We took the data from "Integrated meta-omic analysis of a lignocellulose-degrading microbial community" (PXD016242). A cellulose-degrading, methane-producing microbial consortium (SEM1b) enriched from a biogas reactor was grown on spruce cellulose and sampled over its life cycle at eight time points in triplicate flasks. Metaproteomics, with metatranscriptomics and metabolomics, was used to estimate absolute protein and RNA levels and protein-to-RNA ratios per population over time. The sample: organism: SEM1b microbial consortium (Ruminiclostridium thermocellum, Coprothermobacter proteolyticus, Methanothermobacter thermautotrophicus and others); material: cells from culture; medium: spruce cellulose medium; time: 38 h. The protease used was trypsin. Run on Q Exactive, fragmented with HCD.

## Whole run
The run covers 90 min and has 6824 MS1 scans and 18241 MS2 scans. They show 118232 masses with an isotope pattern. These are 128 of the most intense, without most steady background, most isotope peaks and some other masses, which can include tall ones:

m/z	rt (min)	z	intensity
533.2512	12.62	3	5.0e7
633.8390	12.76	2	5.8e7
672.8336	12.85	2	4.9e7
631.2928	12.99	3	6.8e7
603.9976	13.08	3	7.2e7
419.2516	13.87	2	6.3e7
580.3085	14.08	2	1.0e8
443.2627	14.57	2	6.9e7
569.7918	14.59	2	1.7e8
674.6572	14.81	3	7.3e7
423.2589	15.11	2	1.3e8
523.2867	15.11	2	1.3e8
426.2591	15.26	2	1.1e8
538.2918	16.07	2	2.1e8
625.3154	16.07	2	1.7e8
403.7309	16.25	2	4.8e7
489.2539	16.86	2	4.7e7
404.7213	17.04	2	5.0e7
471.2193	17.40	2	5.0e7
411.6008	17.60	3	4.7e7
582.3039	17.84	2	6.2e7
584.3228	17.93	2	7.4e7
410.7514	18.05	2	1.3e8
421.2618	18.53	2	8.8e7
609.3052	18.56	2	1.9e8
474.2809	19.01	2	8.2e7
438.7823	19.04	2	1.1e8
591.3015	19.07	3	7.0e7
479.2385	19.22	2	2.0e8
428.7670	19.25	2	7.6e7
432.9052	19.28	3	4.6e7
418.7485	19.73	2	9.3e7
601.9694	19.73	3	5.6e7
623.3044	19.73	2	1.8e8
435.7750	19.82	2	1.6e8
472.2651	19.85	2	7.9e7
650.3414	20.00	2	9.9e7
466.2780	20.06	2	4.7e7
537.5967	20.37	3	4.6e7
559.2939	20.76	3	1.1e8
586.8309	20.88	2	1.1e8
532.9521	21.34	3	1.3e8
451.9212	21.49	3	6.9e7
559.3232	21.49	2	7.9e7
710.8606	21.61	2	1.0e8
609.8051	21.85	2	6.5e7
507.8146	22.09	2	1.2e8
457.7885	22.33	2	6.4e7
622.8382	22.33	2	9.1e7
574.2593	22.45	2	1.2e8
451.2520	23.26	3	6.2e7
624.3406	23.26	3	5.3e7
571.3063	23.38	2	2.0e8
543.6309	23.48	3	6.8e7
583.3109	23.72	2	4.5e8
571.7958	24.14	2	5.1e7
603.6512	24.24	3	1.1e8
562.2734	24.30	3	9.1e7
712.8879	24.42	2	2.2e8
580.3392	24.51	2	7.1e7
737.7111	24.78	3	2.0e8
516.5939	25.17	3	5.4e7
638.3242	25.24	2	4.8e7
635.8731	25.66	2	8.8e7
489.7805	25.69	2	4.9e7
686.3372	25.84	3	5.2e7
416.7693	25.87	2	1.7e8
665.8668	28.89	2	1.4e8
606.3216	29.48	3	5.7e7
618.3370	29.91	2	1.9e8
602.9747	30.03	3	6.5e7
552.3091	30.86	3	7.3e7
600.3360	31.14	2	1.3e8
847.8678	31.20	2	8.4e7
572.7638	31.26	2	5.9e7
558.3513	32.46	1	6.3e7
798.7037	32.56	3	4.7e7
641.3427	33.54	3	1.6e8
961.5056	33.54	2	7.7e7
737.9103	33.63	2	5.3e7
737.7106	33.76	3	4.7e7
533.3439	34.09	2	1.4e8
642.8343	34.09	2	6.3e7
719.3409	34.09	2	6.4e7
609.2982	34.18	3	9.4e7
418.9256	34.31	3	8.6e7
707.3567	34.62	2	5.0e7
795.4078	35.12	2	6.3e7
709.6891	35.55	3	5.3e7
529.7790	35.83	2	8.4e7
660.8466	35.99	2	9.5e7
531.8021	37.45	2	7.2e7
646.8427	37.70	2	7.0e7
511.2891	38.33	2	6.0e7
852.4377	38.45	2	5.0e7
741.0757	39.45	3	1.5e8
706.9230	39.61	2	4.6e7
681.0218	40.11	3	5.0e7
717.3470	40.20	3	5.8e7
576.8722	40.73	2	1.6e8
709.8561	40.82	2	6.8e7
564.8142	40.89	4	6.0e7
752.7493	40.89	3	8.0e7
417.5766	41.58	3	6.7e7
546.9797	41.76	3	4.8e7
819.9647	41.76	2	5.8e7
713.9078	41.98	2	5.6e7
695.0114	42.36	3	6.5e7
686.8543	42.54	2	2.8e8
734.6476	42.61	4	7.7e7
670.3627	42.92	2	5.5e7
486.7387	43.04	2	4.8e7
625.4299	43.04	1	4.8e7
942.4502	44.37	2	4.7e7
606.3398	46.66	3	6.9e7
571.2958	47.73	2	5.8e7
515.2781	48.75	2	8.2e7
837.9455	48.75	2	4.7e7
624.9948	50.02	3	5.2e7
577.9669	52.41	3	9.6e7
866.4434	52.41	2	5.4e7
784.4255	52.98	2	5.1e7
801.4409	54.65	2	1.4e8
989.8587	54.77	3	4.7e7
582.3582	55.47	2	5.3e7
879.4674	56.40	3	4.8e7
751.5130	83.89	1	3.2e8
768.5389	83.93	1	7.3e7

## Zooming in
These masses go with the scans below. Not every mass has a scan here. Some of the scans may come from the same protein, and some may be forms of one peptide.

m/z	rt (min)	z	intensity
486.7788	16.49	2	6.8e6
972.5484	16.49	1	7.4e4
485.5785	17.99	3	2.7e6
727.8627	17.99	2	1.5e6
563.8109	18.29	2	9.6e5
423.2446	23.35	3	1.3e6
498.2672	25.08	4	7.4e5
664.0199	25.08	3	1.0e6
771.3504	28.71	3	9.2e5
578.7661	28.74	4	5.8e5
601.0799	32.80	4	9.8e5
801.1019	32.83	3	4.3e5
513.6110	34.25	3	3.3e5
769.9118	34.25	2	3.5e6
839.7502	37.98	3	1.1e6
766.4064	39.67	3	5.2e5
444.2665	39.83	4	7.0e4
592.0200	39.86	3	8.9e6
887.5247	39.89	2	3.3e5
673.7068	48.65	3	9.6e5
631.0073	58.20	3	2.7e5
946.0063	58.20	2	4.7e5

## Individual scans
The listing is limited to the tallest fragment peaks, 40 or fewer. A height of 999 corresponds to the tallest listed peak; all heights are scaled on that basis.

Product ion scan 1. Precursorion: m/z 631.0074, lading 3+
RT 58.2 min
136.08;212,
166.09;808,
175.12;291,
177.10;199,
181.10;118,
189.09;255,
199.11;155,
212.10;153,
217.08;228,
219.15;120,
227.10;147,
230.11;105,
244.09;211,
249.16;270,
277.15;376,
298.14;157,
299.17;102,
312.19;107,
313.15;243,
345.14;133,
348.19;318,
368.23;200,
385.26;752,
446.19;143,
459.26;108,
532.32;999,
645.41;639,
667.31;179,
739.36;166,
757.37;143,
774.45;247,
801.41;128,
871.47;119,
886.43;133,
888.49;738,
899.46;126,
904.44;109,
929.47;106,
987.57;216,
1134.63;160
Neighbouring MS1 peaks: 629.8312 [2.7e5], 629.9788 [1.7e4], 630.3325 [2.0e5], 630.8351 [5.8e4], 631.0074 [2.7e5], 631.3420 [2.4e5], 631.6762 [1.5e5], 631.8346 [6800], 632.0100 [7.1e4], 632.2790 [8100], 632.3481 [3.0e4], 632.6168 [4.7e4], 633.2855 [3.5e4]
Peaks accounted for: 175.12 is y1+; 181.10 is internal TP-H2O; 189.09 is a2+; 199.11 is internal TP; 212.10 is internal QT-H2O; 217.08 is b2+; 230.11 is internal QT; 244.09 is internal NE; 312.19 is internal PTL; 345.14 is b3+; 368.23 is y3-NH3+; 385.26 is y3+; 446.19 is b4+; 459.26 is internal PTLF; 532.32 is y4+; 645.41 is y5+; 739.36 is b7-H2O+; 757.37 is b7+; 774.45 is y6+; 871.47 is y7-NH3+; 886.43 is b8-H2O+; 888.49 is y7+; 904.44 is b8+; 987.57 is y8+; 1134.63 is y9+
Sequence: SEQTPTLFVNELFPIR, fair

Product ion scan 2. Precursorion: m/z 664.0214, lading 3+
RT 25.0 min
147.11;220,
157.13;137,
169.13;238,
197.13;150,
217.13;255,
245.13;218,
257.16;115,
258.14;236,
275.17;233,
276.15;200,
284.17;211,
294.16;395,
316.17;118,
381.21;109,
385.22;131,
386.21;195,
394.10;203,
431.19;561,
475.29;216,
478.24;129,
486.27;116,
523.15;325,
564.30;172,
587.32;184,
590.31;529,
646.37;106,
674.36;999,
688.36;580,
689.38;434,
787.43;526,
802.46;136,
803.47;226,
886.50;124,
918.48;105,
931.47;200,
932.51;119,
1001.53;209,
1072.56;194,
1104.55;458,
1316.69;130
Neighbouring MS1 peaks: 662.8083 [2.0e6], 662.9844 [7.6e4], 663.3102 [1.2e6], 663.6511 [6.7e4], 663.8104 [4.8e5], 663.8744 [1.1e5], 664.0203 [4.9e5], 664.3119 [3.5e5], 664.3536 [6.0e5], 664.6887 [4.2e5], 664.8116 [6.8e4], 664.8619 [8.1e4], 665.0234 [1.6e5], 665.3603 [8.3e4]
Peaks accounted for: 147.11 is y1+; 169.13 is internal PV-CO; 197.13 is internal PV; 217.13 is internal PF-CO; 245.13 is internal PF; 276.15 is b3-H2O+; 284.17 is y2+; 294.16 is b3+; 316.17 is internal PFA; 381.21 is internal PSPV; 385.22 is y3+; 386.21 is b8++; 431.19 is internal PFAD; 478.24 is b5+; 486.27 is y4+; 587.32 is y5+; 646.37 is a7+; 674.36 is b7+; 688.36 is y6+; 787.43 is y7+; 886.50 is y8+; 918.48 is b9+; 1001.53 is y9+; 1072.56 is y10+; 1104.55 is b11+; 1316.69 is y12+
Sequence: GVHPSPVPFADVVTTTTHK, firm
Protein: Serine hydroxymethyltransferase (glyA, B5Y8G6, Coprothermobacter proteolyticus)

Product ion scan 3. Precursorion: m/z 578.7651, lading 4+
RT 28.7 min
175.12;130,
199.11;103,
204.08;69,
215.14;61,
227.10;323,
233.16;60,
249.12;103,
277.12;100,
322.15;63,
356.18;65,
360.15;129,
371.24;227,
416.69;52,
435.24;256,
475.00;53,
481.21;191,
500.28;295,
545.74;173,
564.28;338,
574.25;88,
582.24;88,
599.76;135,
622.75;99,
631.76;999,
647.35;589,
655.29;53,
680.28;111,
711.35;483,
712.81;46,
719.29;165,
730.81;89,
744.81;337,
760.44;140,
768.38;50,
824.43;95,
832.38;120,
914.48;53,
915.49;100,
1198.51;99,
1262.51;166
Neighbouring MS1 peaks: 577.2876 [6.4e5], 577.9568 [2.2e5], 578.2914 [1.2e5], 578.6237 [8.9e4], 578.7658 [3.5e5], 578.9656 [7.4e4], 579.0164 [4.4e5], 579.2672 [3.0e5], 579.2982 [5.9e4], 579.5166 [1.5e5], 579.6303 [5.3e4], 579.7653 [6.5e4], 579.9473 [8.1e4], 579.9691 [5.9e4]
Peaks accounted for: 175.12 is y1+; 199.11 is internal PE-CO; 227.10 is internal PE; 249.12 is internal FE-CO; 277.12 is internal FE; 322.15 is y2+; 356.18 is y5++; 360.15 is b5++; 371.24 is y3-CH4SO+; 416.69 is b6++; 435.24 is y3+; 481.21 is b7++; 500.28 is y4-CH4SO+; 545.74 is b8++; 564.28 is y4+; 574.25 is b9++; 582.24 is b4+; 622.75 is b10-H2O++; 631.76 is b10++; 647.35 is y5-CH4SO+; 655.29 is b5-CH4SO+; 680.28 is b11++; 711.35 is y5+; 719.29 is b5+; 744.81 is b12++; 760.44 is y6-CH4SO+; 768.38 is b6-CH4SO+; 824.43 is y6+; 832.38 is b6+; 1198.51 is b10-CH4SO+; 1262.51 is b10+
Sequence: M[Oxidation]RYDHIEEGDPEIFELM[Oxidation]R, firm
Protein: Serine hydroxymethyltransferase (glyA, B5Y8G6, Coprothermobacter proteolyticus)

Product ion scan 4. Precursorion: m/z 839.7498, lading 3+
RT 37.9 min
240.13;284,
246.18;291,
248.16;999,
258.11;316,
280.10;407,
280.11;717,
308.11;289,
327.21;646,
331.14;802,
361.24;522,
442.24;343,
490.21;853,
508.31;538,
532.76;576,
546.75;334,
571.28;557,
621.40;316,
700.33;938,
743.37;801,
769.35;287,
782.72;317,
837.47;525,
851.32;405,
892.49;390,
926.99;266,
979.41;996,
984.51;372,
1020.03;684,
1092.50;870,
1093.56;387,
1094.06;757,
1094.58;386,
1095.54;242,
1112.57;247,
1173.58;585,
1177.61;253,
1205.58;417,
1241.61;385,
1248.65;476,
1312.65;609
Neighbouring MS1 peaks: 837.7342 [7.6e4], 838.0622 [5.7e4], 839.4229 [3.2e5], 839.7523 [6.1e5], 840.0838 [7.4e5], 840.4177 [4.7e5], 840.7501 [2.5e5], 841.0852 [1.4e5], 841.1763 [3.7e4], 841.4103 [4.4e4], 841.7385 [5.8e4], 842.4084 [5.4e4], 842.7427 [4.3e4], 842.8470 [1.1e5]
Peaks accounted for: 248.16 is y2+; 258.11 is internal EQ; 280.10 is internal C[Trioxidation]K; 327.21 is b3+; 361.24 is y3+; 442.24 is b4+; 490.21 is b8++; 508.31 is y4+; 546.75 is b9++; 571.28 is b5+; 621.40 is y5+; 700.33 is b6+; 837.47 is y7+; 851.32 is b7+; 979.41 is b8+; 984.51 is y8+; 1092.50 is b9+; 1095.54 is y9-NH3+; 1112.57 is y9+; 1177.61 is y10-CH4SO+; 1205.58 is b10+; 1241.61 is y10+; 1248.65 is y11-CH4SO+; 1312.65 is y11+
Sequence: GLRDEEC[Trioxidation]KLLAEQM[Oxidation]SELFITK, good
Protein: Serine hydroxymethyltransferase (glyA, B5Y8G6, Coprothermobacter proteolyticus)

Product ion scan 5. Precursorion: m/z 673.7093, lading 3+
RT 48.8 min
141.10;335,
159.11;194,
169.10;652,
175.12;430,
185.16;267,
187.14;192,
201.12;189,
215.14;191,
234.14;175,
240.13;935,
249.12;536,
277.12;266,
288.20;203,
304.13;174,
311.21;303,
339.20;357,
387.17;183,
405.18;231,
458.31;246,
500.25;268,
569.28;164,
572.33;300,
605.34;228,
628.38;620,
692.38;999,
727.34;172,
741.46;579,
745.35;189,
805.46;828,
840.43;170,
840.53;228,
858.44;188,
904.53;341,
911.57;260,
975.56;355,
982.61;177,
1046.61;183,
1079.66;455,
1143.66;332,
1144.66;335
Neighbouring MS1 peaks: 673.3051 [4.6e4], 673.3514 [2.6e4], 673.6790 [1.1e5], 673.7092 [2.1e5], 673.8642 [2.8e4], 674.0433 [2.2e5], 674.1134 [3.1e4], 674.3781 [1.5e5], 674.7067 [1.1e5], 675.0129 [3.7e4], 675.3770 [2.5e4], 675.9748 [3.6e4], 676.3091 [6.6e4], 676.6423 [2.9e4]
Peaks accounted for: 141.10 is internal PA-CO; 169.10 is internal PA; 175.12 is y1+; 187.14 is internal TI-CO; 201.12 is internal IS; 215.14 is internal TI; 240.13 is b3-CH4SO+; 288.20 is y2+; 304.13 is b3+; 339.20 is internal PAAV; 387.17 is b4-H2O+; 405.18 is b4+; 458.31 is y4+; 500.25 is b5-H2O+; 572.33 is y11++; 605.34 is y5+; 628.38 is y6-CH4SO+; 692.38 is y6+; 741.46 is y7-CH4SO+; 745.35 is b8-H2O+; 805.46 is y7+; 840.53 is y8-CH4SO+; 858.44 is b9-H2O+; 904.53 is y8+; 911.57 is y9-CH4SO+; 975.56 is y9+; 982.61 is y10-CH4SO+; 1046.61 is y10+; 1079.66 is y11-CH4SO+; 1143.66 is y11+; 1144.66 is y11+ iso1
Sequence: VGM[Oxidation]TISASIPAAVISM[Oxidation]GIIR, firm
Protein: Putative oligopeptide transporter, OPT family (SAMN05660923_01212, A0A1H2WBL2, Tepidimicrobium xylanilyticum)

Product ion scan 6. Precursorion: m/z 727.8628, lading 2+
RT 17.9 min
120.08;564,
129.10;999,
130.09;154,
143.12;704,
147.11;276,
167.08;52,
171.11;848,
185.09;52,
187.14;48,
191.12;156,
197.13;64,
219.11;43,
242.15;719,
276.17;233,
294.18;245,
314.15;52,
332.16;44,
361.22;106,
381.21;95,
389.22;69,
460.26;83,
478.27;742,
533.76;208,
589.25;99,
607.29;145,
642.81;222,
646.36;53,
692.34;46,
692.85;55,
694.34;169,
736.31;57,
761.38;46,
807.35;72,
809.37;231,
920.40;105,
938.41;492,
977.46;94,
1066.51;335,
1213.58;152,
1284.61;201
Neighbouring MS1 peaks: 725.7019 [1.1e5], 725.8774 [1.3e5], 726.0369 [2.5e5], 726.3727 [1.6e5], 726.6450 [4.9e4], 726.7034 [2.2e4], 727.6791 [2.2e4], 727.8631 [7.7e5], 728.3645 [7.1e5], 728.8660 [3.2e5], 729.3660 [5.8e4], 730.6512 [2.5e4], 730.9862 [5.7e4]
Peaks accounted for: 120.08 is immonium F; 129.10 is y1-H2O+; 130.09 is y1-NH3+; 143.12 is a2+; 147.11 is y1+; 167.08 is internal PS-H2O; 171.11 is b2+; 185.09 is internal PS; 191.12 is internal AF-CO; 219.11 is internal AF; 242.15 is b3+; 276.17 is y2-H2O+; 294.18 is y2+; 314.15 is internal PSF-H2O; 332.16 is internal PSF; 361.22 is a4+; 381.21 is y3+; 389.22 is b4+; 460.26 is y4-H2O+; 478.27 is y4+; 533.76 is y9++; 607.29 is y10++; 642.81 is y11++; 646.36 is b6+; 692.34 is y12++; 692.85 is y12++ iso1; 694.34 is y6+; 761.38 is b7+; 809.37 is y7+; 920.40 is y8-H2O+; 938.41 is y8+; 977.46 is b9+; 1066.51 is y9+; 1213.58 is y10+; 1284.61 is y11+
Sequence: AVAFKEDSEPSFK, firm
Protein: Serine hydroxymethyltransferase (glyA, B5Y8G6, Coprothermobacter proteolyticus)

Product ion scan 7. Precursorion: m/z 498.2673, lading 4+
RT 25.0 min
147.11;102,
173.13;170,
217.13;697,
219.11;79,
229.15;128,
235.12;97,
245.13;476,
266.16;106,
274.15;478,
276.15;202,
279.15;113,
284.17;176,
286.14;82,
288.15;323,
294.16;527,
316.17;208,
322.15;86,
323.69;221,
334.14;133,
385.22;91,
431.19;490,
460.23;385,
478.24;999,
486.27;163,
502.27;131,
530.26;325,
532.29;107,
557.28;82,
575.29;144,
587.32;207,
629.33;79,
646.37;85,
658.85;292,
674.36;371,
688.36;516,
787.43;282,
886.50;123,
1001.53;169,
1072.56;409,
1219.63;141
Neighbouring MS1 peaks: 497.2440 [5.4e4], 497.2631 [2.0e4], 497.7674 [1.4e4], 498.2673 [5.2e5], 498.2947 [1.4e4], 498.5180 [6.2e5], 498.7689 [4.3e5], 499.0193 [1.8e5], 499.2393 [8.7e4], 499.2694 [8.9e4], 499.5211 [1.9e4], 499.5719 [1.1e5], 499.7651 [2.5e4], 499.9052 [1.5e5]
Same neutral mass as scan 2, at another charge and at about the same time. The peaks in common include scan 2's y3+, y4+, y5+, y6+, y7+, y8+, y9+ and y10+.
Peaks accounted for: 147.11 is y1+; 217.13 is internal PF-CO; 219.11 is internal FA; 235.12 is internal HP; 245.13 is internal PF; 266.16 is a3+; 276.15 is b3-H2O+; 279.15 is b6-H2O++; 284.17 is y2+; 286.14 is internal ADV; 288.15 is b6++; 294.16 is b3+; 316.17 is internal PFA; 322.15 is internal HPS; 334.14 is internal FAD; 385.22 is y3+; 431.19 is internal PFAD; 460.23 is b5-H2O+; 478.24 is b5+; 486.27 is y4+; 530.26 is internal PFADV; 557.28 is b6-H2O+; 575.29 is b6+; 587.32 is y5+; 629.33 is internal PFADVV; 646.37 is a7+; 658.85 is y12++; 674.36 is b7+; 688.36 is y6+; 787.43 is y7+; 886.50 is y8+; 1001.53 is y9+; 1072.56 is y10+; 1219.63 is y11+
Sequence: GVHPSPVPFADVVTTTTHK, firm
Protein: Serine hydroxymethyltransferase (glyA, B5Y8G6, Coprothermobacter proteolyticus)

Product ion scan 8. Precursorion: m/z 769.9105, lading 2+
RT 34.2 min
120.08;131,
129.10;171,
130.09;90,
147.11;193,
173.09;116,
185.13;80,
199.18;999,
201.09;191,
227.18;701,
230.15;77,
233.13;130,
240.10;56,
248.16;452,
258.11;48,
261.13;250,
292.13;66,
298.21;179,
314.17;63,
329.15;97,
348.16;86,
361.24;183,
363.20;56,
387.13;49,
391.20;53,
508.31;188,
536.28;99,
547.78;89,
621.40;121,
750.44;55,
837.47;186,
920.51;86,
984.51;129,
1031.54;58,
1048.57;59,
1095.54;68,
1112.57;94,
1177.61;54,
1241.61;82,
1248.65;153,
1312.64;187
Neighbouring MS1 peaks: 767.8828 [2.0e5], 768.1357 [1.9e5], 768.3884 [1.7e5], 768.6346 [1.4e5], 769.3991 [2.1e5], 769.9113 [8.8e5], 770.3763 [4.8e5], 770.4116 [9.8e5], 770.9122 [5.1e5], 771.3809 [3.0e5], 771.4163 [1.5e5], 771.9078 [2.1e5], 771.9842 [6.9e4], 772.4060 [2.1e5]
Relative to scan 4, this peptide measures about 978.42 Da lighter. Shared peaks include that scan's y3+, y4+, y5+, y7+, y8+, y9+, y10+ and y11+.
Peaks accounted for: 120.08 is immonium F; 129.10 is y1-H2O+; 130.09 is y1-NH3+; 147.11 is y1+; 173.09 is internal AE-CO; 185.13 is internal LA; 199.18 is a2+; 201.09 is internal AE; 227.18 is b2+; 230.15 is y2-H2O+; 240.10 is internal EQ-H2O; 248.16 is y2+; 258.11 is internal EQ; 298.21 is b3+; 314.17 is internal LAE; 329.15 is internal AEQ; 361.24 is y3+; 508.31 is y4+; 547.78 is y9-H2O++; 621.40 is y5+; 750.44 is y6+; 837.47 is y7+; 920.51 is y8-CH4SO+; 984.51 is y8+; 1048.57 is y9-CH4SO+; 1095.54 is y9-NH3+; 1112.57 is y9+; 1177.61 is y10-CH4SO+; 1241.61 is y10+; 1248.65 is y11-CH4SO+; 1312.64 is y11+
Sequence: LLAEQM[Oxidation]SELFITK, firm
Protein: Serine hydroxymethyltransferase (glyA, B5Y8G6, Coprothermobacter proteolyticus)

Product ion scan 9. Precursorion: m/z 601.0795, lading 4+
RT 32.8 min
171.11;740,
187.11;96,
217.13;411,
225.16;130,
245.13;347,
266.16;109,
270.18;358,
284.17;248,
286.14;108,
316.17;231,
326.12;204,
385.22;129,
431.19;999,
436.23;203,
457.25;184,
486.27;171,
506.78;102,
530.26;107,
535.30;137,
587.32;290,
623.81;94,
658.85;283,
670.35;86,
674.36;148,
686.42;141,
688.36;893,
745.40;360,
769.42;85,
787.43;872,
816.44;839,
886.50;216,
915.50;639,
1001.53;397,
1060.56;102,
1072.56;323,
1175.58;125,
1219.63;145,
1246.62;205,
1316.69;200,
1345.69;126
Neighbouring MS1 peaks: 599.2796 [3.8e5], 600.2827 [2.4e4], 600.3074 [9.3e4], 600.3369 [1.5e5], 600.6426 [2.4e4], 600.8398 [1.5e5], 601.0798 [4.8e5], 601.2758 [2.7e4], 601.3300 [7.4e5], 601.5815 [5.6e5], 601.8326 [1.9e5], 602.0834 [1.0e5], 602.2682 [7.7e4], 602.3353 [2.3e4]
Against scan 2, the neutral mass is about 411.25 Da heavier. The peaks in common include scan 2's y4+, y5+, y6+, y7+, y8+, y9+, y10+ and y12+.
Peaks accounted for: 171.11 is b2+; 217.13 is internal PF-CO; 245.13 is internal PF; 266.16 is y2-H2O+; 270.18 is b3+; 284.17 is y2+; 286.14 is internal ADV; 316.17 is internal PFA; 385.22 is y3+; 431.19 is internal PFAD; 486.27 is y4+; 530.26 is internal PFADV; 587.32 is y5+; 658.85 is y12++; 670.35 is y6-H2O+; 688.36 is y6+; 769.42 is y7-H2O+; 787.43 is y7+; 886.50 is y8+; 1001.53 is y9+; 1072.56 is y10+; 1219.63 is y11+; 1316.69 is y12+
Sequence: GLVAAGVHPSPVPFADVVTTTTHK, firm
Protein: Serine hydroxymethyltransferase (glyA, B5Y8G6, Coprothermobacter proteolyticus)

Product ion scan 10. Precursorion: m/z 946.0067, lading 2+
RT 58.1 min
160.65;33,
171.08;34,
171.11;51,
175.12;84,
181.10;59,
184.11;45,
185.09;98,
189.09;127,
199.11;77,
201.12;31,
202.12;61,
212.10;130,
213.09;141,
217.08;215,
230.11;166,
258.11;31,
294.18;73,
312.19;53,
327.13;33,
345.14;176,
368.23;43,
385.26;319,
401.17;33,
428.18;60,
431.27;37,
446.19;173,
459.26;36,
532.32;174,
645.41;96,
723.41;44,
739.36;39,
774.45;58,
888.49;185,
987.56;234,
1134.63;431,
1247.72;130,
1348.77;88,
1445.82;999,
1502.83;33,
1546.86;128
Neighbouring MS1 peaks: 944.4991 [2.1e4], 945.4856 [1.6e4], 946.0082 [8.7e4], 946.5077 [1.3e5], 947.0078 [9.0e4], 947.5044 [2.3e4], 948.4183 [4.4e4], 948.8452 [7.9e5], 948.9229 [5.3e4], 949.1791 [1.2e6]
Peaks accounted for: 171.11 is internal TP-CO; 175.12 is y1+; 181.10 is internal TP-H2O; 189.09 is a2+; 199.11 is internal TP; 202.12 is internal QT-CO; 212.10 is internal QT-H2O; 217.08 is b2+; 230.11 is internal QT; 258.11 is internal EQ; 294.18 is internal PTL-H2O; 312.19 is internal PTL; 327.13 is b3-H2O+; 345.14 is b3+; 368.23 is y3-NH3+; 385.26 is y3+; 428.18 is b4-H2O+; 446.19 is b4+; 459.26 is internal PTLF; 532.32 is y4+; 645.41 is y5+; 723.41 is y12++; 739.36 is b7-H2O+; 774.45 is y6+; 888.49 is y7+; 987.56 is y8+; 1134.63 is y9+; 1247.72 is y10+; 1348.77 is y11+; 1445.82 is y12+; 1546.86 is y13+
Sequence: SEQTPTLFVNELFPIR, fair

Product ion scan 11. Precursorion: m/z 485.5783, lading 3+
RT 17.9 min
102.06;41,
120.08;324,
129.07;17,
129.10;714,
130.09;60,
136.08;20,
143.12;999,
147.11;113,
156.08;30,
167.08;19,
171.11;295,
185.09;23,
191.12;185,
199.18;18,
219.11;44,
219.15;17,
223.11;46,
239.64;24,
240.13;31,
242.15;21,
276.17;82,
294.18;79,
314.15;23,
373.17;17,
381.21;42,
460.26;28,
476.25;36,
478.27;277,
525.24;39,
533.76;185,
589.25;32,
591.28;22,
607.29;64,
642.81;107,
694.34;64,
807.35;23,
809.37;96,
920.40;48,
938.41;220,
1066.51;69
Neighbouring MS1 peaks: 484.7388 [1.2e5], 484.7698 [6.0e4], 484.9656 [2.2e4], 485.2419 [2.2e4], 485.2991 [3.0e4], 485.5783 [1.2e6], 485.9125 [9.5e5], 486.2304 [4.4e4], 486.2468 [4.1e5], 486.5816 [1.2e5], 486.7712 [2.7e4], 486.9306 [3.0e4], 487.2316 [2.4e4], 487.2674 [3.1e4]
Same neutral mass as scan 6, at another charge and at about the same time. Shared peaks include that scan's y4+, y6+, y7+, y8+, y9+, y9++, y10++ and y11++.
Peaks accounted for: 102.06 is immonium E; 120.08 is immonium F; 129.10 is y1-H2O+; 130.09 is y1-NH3+; 143.12 is a2+; 147.11 is y1+; 167.08 is internal PS-H2O; 171.11 is b2+; 185.09 is internal PS; 191.12 is internal AF-CO; 219.11 is internal AF; 239.64 is y4++; 242.15 is b3+; 276.17 is y2-H2O+; 294.18 is y2+; 373.17 is internal KED; 381.21 is y3+; 460.26 is y4-H2O+; 476.25 is internal AFKE; 478.27 is y4+; 525.24 is y9-NH3++; 533.76 is y9++; 607.29 is y10++; 642.81 is y11++; 694.34 is y6+; 809.37 is y7+; 920.40 is y8-H2O+; 938.41 is y8+; 1066.51 is y9+
Sequence: AVAFKEDSEPSFK, firm
Protein: Serine hydroxymethyltransferase (glyA, B5Y8G6, Coprothermobacter proteolyticus)

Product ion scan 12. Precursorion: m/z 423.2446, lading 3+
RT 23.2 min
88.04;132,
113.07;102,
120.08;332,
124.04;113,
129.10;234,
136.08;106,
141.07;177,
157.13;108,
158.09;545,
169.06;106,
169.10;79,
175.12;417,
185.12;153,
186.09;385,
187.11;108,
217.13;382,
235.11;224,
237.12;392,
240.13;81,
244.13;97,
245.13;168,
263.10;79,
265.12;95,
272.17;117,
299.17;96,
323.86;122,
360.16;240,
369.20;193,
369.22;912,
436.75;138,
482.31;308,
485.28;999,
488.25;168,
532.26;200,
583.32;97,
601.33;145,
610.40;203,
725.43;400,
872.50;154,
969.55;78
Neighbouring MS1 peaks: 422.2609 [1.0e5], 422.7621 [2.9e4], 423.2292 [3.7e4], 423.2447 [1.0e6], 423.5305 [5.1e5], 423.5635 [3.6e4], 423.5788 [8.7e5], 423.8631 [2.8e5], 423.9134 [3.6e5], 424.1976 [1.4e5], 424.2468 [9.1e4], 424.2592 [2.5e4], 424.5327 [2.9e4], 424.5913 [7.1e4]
Peaks accounted for: 88.04 is immonium D; 120.08 is immonium F; 158.09 is a2+; 169.06 is b2-NH3+; 175.12 is y1+; 185.12 is y3++; 186.09 is b2+; 217.13 is internal PF-CO; 235.11 is internal FD-CO; 244.13 is internal DK; 245.13 is internal PF; 263.10 is internal FD; 272.17 is y2+; 299.17 is b3+; 323.86 is y8+++; 360.16 is internal PFD; 369.22 is y3+; 436.75 is y7++; 482.31 is y4+; 485.28 is y8++; 488.25 is internal PFDK; 601.33 is internal PFDKL; 610.40 is y5+; 725.43 is y6+; 872.50 is y7+; 969.55 is y8+
Sequence: NAIPFDKLPPR, firm
Protein: Serine hydroxymethyltransferase (glyA, B5Y8G6, Coprothermobacter proteolyticus)

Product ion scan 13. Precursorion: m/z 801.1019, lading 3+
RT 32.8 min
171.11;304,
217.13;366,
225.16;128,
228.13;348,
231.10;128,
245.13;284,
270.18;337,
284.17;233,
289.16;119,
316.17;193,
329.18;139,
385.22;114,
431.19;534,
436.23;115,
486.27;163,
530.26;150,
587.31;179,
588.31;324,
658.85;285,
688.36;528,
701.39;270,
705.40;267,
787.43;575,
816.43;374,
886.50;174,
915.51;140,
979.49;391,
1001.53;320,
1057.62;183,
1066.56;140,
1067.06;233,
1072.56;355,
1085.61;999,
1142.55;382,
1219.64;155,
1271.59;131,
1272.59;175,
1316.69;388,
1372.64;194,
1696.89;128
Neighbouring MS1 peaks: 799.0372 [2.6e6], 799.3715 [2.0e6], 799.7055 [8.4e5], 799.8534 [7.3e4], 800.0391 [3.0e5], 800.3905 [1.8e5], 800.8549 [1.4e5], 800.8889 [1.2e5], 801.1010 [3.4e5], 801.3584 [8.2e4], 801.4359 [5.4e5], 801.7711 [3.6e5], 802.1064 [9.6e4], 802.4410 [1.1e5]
Same neutral mass as scan 9, in a different charge state and at about the same time. Shared peaks include scan 9's y6+, y7+, y8+, y9+, y10+, y11+, y12+ and y12++.
Peaks accounted for: 171.11 is b2+; 217.13 is internal PF-CO; 228.13 is internal AGV; 245.13 is internal PF; 270.18 is b3+; 284.17 is y2+; 316.17 is internal PFA; 385.22 is y3+; 431.19 is internal PFAD; 486.27 is y4+; 530.26 is internal PFADV; 587.31 is y5+; 658.85 is y12++; 688.36 is y6+; 705.40 is b8+; 787.43 is y7+; 886.50 is y8+; 1001.53 is y9+; 1057.62 is a12+; 1066.56 is y21++; 1067.06 is y21++ iso1; 1072.56 is y10+; 1085.61 is b12+; 1219.64 is y11+; 1316.69 is y12+; 1696.89 is y16+
Sequence: GLVAAGVHPSPVPFADVVTTTTHK, firm
Protein: Serine hydroxymethyltransferase (glyA, B5Y8G6, Coprothermobacter proteolyticus)

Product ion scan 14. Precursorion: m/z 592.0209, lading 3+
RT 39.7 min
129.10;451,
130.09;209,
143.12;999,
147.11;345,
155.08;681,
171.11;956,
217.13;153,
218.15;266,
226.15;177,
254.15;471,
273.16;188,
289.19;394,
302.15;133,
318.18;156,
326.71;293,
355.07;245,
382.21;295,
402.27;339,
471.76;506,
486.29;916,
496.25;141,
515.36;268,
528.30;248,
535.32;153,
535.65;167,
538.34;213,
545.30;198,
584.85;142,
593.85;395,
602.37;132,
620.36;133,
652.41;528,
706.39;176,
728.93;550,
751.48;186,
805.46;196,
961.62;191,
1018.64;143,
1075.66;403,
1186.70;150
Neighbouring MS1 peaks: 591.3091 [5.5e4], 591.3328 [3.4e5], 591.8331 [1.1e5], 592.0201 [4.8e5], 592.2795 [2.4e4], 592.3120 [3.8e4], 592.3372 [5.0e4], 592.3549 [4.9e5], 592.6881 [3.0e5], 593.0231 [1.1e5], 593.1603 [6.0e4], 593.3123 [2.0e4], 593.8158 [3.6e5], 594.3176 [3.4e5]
Peaks accounted for: 129.10 is y1-H2O+; 130.09 is y1-NH3+; 143.12 is a2+; 147.11 is y1+; 155.08 is internal PG; 171.11 is b2+; 218.15 is y2+; 254.15 is internal PGV; 289.19 is y3+; 302.15 is internal FPG; 318.18 is b3+; 326.71 is y6++; 382.21 is internal PGVQ; 402.27 is y4+; 486.29 is y15+++; 496.25 is internal PGVQGG; 515.36 is y5+; 535.32 is y16+++; 535.65 is y16+++ iso1; 538.34 is y11++; 593.85 is y12-NH3++; 602.37 is y12++; 652.41 is y6+; 728.93 is y15++; 751.48 is y7+; 805.46 is b17-H2O++; 961.62 is y9+; 1018.64 is y10+; 1075.66 is y11+; 1186.70 is y12-NH3+
Sequence: AVFPGVQGGPLVHIIAAK, firm
Protein: Serine hydroxymethyltransferase (glyA, B5Y8G6, Coprothermobacter proteolyticus)

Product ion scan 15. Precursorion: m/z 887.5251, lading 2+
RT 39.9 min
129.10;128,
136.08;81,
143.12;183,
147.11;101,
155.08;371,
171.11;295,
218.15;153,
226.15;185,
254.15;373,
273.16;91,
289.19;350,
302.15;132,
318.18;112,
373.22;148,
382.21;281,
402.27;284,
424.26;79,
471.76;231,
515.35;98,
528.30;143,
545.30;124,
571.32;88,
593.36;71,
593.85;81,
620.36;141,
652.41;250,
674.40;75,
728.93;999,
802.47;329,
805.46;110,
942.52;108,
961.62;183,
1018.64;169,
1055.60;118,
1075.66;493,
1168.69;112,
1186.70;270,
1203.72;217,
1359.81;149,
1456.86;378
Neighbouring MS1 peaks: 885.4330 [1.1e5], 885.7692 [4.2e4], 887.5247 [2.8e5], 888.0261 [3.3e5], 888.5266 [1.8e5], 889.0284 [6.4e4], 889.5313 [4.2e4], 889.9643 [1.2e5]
Same neutral mass as scan 14, in a different charge state and at about the same time. The peaks in common include that scan's y3+, y4+, y5+, y6+, y9+, y10+, y11+ and y15++.
Peaks accounted for: 129.10 is y1-H2O+; 143.12 is a2+; 147.11 is y1+; 155.08 is internal PG; 171.11 is b2+; 218.15 is y2+; 254.15 is internal PGV; 289.19 is y3+; 302.15 is internal FPG; 318.18 is b3+; 382.21 is internal PGVQ; 402.27 is y4+; 515.35 is y5+; 571.32 is b6+; 593.85 is y12-NH3++; 652.41 is y6+; 728.93 is y15++; 802.47 is y16++; 961.62 is y9+; 1018.64 is y10+; 1075.66 is y11+; 1186.70 is y12-NH3+; 1203.72 is y12+; 1359.81 is y14+; 1456.86 is y15+
Sequence: AVFPGVQGGPLVHIIAAK, firm
Protein: Serine hydroxymethyltransferase (glyA, B5Y8G6, Coprothermobacter proteolyticus)

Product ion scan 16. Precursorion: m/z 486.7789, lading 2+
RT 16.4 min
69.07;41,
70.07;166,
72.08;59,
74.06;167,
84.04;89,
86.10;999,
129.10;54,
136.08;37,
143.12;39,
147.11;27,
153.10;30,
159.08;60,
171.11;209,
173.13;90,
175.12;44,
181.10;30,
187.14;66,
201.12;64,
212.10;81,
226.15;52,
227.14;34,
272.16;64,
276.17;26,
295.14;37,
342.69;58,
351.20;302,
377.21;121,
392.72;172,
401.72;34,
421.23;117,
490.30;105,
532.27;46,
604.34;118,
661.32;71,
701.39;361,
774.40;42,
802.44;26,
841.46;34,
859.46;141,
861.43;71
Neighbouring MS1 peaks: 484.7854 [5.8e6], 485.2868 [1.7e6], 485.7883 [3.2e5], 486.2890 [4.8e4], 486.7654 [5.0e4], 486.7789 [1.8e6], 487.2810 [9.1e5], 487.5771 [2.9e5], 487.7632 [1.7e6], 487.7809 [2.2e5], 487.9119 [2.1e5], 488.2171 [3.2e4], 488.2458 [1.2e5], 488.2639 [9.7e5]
Peaks accounted for: 70.07 is immonium P; 74.06 is immonium T; 86.10 is immonium L/I; 143.12 is a2+; 153.10 is b2-H2O+; 159.08 is internal GT; 171.11 is b2+; 175.12 is y1+; 212.10 is internal PN; 272.16 is b3+; 276.17 is y2+; 342.69 is y6-NH3++; 351.20 is y6++; 377.21 is y3+; 392.72 is y7-H2O++; 401.72 is y7++; 421.23 is y8-H2O++; 490.30 is y4+; 604.34 is y5+; 701.39 is y6+; 802.44 is y7+; 841.46 is y8-H2O+; 859.46 is y8+
Sequence: IGTPNITTR, firm
Protein: Serine hydroxymethyltransferase (glyA, B5Y8G6, Coprothermobacter proteolyticus)

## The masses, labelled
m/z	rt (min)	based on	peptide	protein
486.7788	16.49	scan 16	IGTPNITTR	glyA
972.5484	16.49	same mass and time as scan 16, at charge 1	IGTPNITTR	glyA
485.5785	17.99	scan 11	AVAFKEDSEPSFK	glyA
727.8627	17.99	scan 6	AVAFKEDSEPSFK	glyA
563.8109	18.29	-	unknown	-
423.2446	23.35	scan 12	NAIPFDKLPPR	glyA
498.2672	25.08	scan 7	GVHPSPVPFADVVTTTTHK	glyA
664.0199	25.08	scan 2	GVHPSPVPFADVVTTTTHK	glyA
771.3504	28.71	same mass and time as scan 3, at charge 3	M[Oxidation]RYDHIEEGDPEIFELM[Oxidation]R	glyA
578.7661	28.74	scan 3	M[Oxidation]RYDHIEEGDPEIFELM[Oxidation]R	glyA
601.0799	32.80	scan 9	GLVAAGVHPSPVPFADVVTTTTHK	glyA
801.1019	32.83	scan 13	GLVAAGVHPSPVPFADVVTTTTHK	glyA
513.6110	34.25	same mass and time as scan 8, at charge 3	LLAEQM[Oxidation]SELFITK	glyA
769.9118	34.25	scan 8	LLAEQM[Oxidation]SELFITK	glyA
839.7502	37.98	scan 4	GLRDEEC[Trioxidation]KLLAEQM[Oxidation]SELFITK	glyA
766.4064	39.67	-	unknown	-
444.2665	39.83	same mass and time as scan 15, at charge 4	AVFPGVQGGPLVHIIAAK	glyA
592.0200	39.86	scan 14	AVFPGVQGGPLVHIIAAK	glyA
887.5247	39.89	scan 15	AVFPGVQGGPLVHIIAAK	glyA
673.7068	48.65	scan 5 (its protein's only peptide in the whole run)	VGM[Oxidation]TISASIPAAVISM[Oxidation]GIIR	Putative oligopeptide transporter, OPT family (A0A1H2WBL2) (rests on one peptide)
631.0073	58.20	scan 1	SEQTPTLFVNELFPIR (uncertain)	-
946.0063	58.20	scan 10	SEQTPTLFVNELFPIR (uncertain)	-

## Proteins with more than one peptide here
- Scans 2, 3, 4, 6, 7, 8, 9, 11, 12, 13, 14, 15 and 16: 9 peptides of Serine hydroxymethyltransferase (glyA, B5Y8G6, Coprothermobacter proteolyticus). These scans cover residues 1-18, 205-228, 251-281, 343-353 and 360-389 of its 415 residues.